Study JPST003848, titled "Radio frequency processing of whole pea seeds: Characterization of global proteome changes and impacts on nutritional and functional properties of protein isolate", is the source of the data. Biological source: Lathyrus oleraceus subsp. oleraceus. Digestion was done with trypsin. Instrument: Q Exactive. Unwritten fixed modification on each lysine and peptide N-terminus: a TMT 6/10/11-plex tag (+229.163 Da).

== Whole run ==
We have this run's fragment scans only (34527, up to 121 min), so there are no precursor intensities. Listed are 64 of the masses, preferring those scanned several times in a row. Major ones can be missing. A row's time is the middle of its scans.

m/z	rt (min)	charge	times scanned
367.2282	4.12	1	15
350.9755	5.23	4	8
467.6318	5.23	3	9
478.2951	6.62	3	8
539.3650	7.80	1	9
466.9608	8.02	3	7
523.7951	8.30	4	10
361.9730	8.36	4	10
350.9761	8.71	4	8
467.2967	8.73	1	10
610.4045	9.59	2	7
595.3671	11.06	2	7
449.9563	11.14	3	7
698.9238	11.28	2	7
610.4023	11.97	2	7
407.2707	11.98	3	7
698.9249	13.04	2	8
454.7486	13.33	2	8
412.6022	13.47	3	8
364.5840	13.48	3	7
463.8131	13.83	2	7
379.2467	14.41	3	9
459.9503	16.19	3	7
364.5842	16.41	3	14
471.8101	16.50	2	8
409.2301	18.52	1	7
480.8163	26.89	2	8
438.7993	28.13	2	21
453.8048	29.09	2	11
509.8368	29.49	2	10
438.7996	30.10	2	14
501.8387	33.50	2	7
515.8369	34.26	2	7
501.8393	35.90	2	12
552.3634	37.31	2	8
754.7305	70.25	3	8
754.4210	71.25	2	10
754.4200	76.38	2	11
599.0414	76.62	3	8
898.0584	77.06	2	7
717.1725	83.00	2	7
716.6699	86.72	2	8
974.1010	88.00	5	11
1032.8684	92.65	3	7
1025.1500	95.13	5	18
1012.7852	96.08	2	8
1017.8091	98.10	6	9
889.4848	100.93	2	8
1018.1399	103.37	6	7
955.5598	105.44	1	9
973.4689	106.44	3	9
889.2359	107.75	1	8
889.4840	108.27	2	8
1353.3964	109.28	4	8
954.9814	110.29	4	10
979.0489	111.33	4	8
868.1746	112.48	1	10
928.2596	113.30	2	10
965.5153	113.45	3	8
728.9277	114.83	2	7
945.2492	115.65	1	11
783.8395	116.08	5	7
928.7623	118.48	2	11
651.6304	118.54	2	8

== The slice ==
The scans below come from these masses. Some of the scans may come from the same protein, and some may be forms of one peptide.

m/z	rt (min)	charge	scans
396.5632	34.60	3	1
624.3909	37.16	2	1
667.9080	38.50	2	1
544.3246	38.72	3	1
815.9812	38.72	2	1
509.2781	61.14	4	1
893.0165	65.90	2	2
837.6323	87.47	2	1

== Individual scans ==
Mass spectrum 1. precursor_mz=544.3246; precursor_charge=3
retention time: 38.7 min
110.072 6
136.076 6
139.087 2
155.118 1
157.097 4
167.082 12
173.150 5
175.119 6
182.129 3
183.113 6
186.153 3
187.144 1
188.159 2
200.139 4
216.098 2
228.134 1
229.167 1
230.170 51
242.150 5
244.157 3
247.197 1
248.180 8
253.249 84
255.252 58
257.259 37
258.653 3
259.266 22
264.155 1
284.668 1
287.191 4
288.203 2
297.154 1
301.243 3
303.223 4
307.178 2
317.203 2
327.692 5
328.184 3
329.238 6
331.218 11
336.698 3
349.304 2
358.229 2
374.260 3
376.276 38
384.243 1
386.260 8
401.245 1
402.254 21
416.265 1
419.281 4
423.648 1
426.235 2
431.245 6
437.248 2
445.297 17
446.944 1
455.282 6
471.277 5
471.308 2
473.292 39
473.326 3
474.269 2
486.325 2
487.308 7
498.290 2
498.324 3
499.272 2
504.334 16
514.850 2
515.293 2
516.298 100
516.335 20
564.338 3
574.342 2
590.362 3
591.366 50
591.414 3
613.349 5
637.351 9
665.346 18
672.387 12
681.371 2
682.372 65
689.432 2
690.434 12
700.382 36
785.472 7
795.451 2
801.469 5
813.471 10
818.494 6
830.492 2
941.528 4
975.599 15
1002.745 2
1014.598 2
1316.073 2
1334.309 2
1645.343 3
Interpretation: TANPSIQVSQK
Est. probability: 99%
Peak annotations: 376.276 -> y1, 504.334 -> y2, 591.366 -> y3, 690.434 -> y4, 818.494 -> y5, 331.218 -> b1, 402.254 -> b2, 516.298 -> b3, 613.349 -> b4, 700.382 -> b5, 813.471 -> b6, 941.528 -> b7, 486.325 -> y2-H2O, 487.308 -> y2-NH3, 244.157 -> y2-NH3^2+, 574.342 -> y3-NH3, 801.469 -> y5-NH3, 384.243 -> b2-H2O, 498.290 -> b3-H2O, 499.272 -> b3-NH3, 682.372 -> b5-H2O, 795.451 -> b6-H2O, 303.223 -> a1, 374.260 -> a2, 672.387 -> a5, 785.472 -> a6, 200.139 -> int(QV-CO), 216.098 -> int(SQ), 228.134 -> int(QV), 242.150 -> int(IQ), 426.235 -> int(PSIQ), 230.170 -> cleaved tag

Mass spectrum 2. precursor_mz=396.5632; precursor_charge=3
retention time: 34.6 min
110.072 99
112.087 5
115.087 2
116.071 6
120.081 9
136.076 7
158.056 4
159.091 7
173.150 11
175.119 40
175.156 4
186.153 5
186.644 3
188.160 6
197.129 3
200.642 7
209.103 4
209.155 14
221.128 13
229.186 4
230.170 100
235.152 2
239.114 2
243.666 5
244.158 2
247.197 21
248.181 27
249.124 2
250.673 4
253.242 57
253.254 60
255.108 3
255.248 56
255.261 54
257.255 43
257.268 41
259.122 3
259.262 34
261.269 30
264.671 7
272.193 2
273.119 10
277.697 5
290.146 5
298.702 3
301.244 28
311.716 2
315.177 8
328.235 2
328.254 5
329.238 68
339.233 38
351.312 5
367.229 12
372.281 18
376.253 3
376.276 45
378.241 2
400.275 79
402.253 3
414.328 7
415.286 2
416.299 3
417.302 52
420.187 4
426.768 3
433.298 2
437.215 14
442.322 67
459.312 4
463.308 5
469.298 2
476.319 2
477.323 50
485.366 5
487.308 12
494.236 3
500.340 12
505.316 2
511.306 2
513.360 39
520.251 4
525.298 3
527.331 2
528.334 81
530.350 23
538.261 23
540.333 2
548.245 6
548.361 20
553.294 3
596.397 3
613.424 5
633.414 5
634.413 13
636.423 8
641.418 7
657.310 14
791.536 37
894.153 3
Interpretation: VLAHTFDR
Est. probability: 95%
Peak annotations: 175.119 -> y1, 290.146 -> y2, 437.215 -> y3, 538.261 -> y4, 329.238 -> b1, 442.322 -> b2, 513.360 -> b3, 273.119 -> y2-NH3, 420.187 -> y3-NH3, 520.251 -> y4-H2O, 657.310 -> y5-H2O, 367.229 -> b5-H2O^2+, 301.244 -> a1, 414.328 -> a2, 485.366 -> a3, 110.072 -> imm(H), 112.087 -> imm(R-NH3), 120.081 -> imm(F), 230.170 -> cleaved tag

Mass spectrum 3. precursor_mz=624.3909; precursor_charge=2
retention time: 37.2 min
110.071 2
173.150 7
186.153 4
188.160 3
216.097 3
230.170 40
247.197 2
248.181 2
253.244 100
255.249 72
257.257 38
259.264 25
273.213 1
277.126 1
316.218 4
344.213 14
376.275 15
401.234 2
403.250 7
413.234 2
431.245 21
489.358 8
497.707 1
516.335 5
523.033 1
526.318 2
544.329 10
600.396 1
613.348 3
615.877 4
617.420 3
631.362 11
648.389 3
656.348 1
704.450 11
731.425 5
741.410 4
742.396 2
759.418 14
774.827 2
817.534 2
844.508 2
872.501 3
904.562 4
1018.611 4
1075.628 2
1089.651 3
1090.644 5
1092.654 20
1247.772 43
Interpretation: NSISQIK
Est. probability: 99%
Peak annotations: 376.275 -> y1, 489.358 -> y2, 617.420 -> y3, 704.450 -> y4, 817.534 -> y5, 904.562 -> y6, 344.213 -> b1, 431.245 -> b2, 544.329 -> b3, 631.362 -> b4, 759.418 -> b5, 872.501 -> b6, 600.396 -> y3-NH3, 413.234 -> b2-H2O, 526.318 -> b3-H2O, 613.348 -> b4-H2O, 741.410 -> b5-H2O, 742.396 -> b5-NH3, 316.218 -> a1, 403.250 -> a2, 516.335 -> a3, 731.425 -> a5, 844.508 -> a6, 615.877 -> precursor-NH3^2+, 1247.772 -> precursor, 230.170 -> cleaved tag

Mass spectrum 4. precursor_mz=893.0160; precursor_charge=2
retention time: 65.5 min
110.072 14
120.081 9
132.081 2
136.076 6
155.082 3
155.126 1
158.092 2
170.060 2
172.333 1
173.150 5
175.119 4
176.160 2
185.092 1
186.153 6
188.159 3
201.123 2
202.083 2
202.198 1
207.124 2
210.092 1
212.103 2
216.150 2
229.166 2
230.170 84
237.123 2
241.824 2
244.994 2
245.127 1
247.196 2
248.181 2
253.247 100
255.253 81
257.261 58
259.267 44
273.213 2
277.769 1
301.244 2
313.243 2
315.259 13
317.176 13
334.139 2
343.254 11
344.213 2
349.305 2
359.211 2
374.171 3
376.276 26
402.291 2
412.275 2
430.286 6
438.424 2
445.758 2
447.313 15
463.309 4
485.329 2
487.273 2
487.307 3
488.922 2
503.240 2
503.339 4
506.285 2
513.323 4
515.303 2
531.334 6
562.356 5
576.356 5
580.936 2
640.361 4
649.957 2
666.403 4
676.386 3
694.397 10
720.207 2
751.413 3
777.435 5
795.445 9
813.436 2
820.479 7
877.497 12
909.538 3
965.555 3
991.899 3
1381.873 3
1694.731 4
Interpretation: ISTYTIGPFEAK
Est. probability: 99%
Peak annotations: 376.276 -> y1, 447.313 -> y2, 576.356 -> y3, 820.479 -> y5, 877.497 -> y6, 343.254 -> b1, 430.286 -> b2, 531.334 -> b3, 694.397 -> b4, 795.445 -> b5, 965.555 -> b7, 412.275 -> b2-H2O, 513.323 -> b3-H2O, 676.386 -> b4-H2O, 777.435 -> b5-H2O, 315.259 -> a1, 402.291 -> a2, 503.339 -> a3, 666.403 -> a4, 374.171 -> int(PFE), 120.081 -> imm(F), 136.076 -> imm(Y), 230.170 -> cleaved tag

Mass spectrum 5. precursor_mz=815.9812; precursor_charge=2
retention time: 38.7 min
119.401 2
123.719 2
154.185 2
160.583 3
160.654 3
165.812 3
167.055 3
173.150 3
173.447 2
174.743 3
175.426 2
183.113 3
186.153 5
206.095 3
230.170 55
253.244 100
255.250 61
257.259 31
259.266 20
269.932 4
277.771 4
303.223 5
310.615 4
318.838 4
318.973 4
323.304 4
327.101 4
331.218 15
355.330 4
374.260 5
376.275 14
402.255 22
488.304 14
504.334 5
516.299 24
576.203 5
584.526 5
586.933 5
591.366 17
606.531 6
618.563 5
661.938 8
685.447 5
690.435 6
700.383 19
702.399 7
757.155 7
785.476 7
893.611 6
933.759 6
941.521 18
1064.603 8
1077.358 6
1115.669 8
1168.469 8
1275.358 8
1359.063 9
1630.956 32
Same neutral mass as scan 1, in a different charge state and at about the same time. The peaks in common include scan 1's b2, b3, b5, b7, y1, y2, y3 and y4.
Interpretation: TANPSIQVSQK
Est. probability: 99%
Peak annotations: 376.275 -> y1, 504.334 -> y2, 591.366 -> y3, 690.435 -> y4, 1115.669 -> y8, 331.218 -> b1, 402.255 -> b2, 516.299 -> b3, 700.383 -> b5, 941.521 -> b7, 303.223 -> a1, 374.260 -> a2, 488.304 -> a3, 1630.956 -> precursor, 230.170 -> cleaved tag

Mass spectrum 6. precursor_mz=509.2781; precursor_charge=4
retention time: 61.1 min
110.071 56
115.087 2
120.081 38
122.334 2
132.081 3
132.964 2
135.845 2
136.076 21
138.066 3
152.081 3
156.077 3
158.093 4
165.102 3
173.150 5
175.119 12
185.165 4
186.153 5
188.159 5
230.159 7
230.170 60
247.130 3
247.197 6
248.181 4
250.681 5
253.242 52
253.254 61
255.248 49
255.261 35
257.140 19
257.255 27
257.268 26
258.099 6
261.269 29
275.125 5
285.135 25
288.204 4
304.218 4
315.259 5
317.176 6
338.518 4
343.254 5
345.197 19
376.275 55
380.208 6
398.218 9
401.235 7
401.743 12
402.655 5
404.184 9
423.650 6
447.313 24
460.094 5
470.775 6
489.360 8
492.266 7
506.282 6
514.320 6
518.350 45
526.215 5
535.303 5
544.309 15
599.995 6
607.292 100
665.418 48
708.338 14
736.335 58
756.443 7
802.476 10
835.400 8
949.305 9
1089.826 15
Interpretation: DFDEVLFHHFAAK
Est. probability: 99%
Peak annotations: 376.275 -> y1, 447.313 -> y2, 518.350 -> y3, 665.418 -> y4, 802.476 -> y5, 401.743 -> y5^2+, 345.197 -> b1, 492.266 -> b2, 607.292 -> b3, 736.335 -> b4, 835.400 -> b5, 708.338 -> a4, 247.130 -> int(HH-CO), 257.140 -> int(FH-CO), 275.125 -> int(HH), 285.135 -> int(FH), 398.218 -> int(LFH), 110.071 -> imm(H), 120.081 -> imm(F), 230.170 -> cleaved tag

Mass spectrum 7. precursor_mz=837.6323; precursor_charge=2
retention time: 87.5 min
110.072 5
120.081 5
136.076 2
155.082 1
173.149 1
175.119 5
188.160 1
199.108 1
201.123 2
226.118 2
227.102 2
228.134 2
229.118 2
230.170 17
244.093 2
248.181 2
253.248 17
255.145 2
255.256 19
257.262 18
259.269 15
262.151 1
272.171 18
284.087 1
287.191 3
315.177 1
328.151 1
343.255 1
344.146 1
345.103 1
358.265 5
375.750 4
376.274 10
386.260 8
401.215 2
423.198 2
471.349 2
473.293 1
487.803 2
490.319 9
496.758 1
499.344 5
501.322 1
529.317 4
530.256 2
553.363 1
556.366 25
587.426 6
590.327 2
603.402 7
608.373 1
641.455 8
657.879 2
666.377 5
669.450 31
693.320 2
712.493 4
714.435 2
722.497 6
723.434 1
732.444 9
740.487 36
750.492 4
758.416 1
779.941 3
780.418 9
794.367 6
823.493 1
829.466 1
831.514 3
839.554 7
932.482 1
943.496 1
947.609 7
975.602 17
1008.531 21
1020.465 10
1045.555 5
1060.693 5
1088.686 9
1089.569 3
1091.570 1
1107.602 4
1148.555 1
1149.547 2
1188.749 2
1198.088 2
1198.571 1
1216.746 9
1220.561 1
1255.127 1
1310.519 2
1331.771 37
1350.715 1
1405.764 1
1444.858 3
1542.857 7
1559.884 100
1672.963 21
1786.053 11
Interpretation: unknown

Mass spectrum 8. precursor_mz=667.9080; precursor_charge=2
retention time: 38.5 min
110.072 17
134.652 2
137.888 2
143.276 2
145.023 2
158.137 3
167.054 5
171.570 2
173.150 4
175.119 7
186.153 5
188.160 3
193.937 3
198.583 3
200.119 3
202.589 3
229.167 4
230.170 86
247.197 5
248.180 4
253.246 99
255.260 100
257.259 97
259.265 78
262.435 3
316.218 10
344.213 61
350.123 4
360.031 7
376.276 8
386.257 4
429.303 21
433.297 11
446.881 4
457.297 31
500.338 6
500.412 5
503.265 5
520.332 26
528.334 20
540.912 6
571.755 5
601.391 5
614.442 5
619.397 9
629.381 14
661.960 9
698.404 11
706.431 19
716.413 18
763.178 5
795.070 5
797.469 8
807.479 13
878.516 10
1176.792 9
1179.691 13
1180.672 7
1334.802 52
Interpretation: NIATSVSGK
Est. probability: 99%
Peak annotations: 376.276 -> y1, 433.297 -> y2, 520.332 -> y3, 619.397 -> y4, 706.431 -> y5, 807.479 -> y6, 878.516 -> y7, 344.213 -> b1, 457.297 -> b2, 528.334 -> b3, 629.381 -> b4, 716.413 -> b5, 601.391 -> y4-H2O, 698.404 -> b5-H2O, 797.469 -> b6-H2O, 316.218 -> a1, 429.303 -> a2, 500.338 -> a3, 1334.802 -> precursor, 230.170 -> cleaved tag

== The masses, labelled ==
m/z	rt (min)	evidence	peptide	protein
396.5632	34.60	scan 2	VLAHTFDR	Ig-like domain-containing protein (A0A9D4VYB9)
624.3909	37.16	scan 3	NSISQIK	Ig-like domain-containing protein (A0A9D4VYB9)
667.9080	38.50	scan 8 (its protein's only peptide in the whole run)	NIATSVSGK	Cysteine protease rd21b (A0A9D4WK53) (rests on one peptide)
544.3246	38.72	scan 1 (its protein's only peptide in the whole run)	TANPSIQVSQK	phosphoenolpyruvate carboxylase (A0A9D4WDV9) (rests on one peptide)
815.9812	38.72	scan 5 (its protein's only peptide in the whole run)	TANPSIQVSQK	phosphoenolpyruvate carboxylase (A0A9D4WDV9) (rests on one peptide)
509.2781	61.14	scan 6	DFDEVLFHHFAAK	Ig-like domain-containing protein (A0A9D4VYB9)
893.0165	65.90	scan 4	ISTYTIGPFEAK	Ig-like domain-containing protein (A0A9D4VYB9)
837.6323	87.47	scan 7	unknown	-

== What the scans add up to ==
- Scans 2, 3, 4 and 6: 4 peptides of Ig-like domain-containing protein (KIW84_077127, A0A9D4VYB9). These scans cover residues 62-68, 220-227, 233-245 and 462-473 of its 849 residues.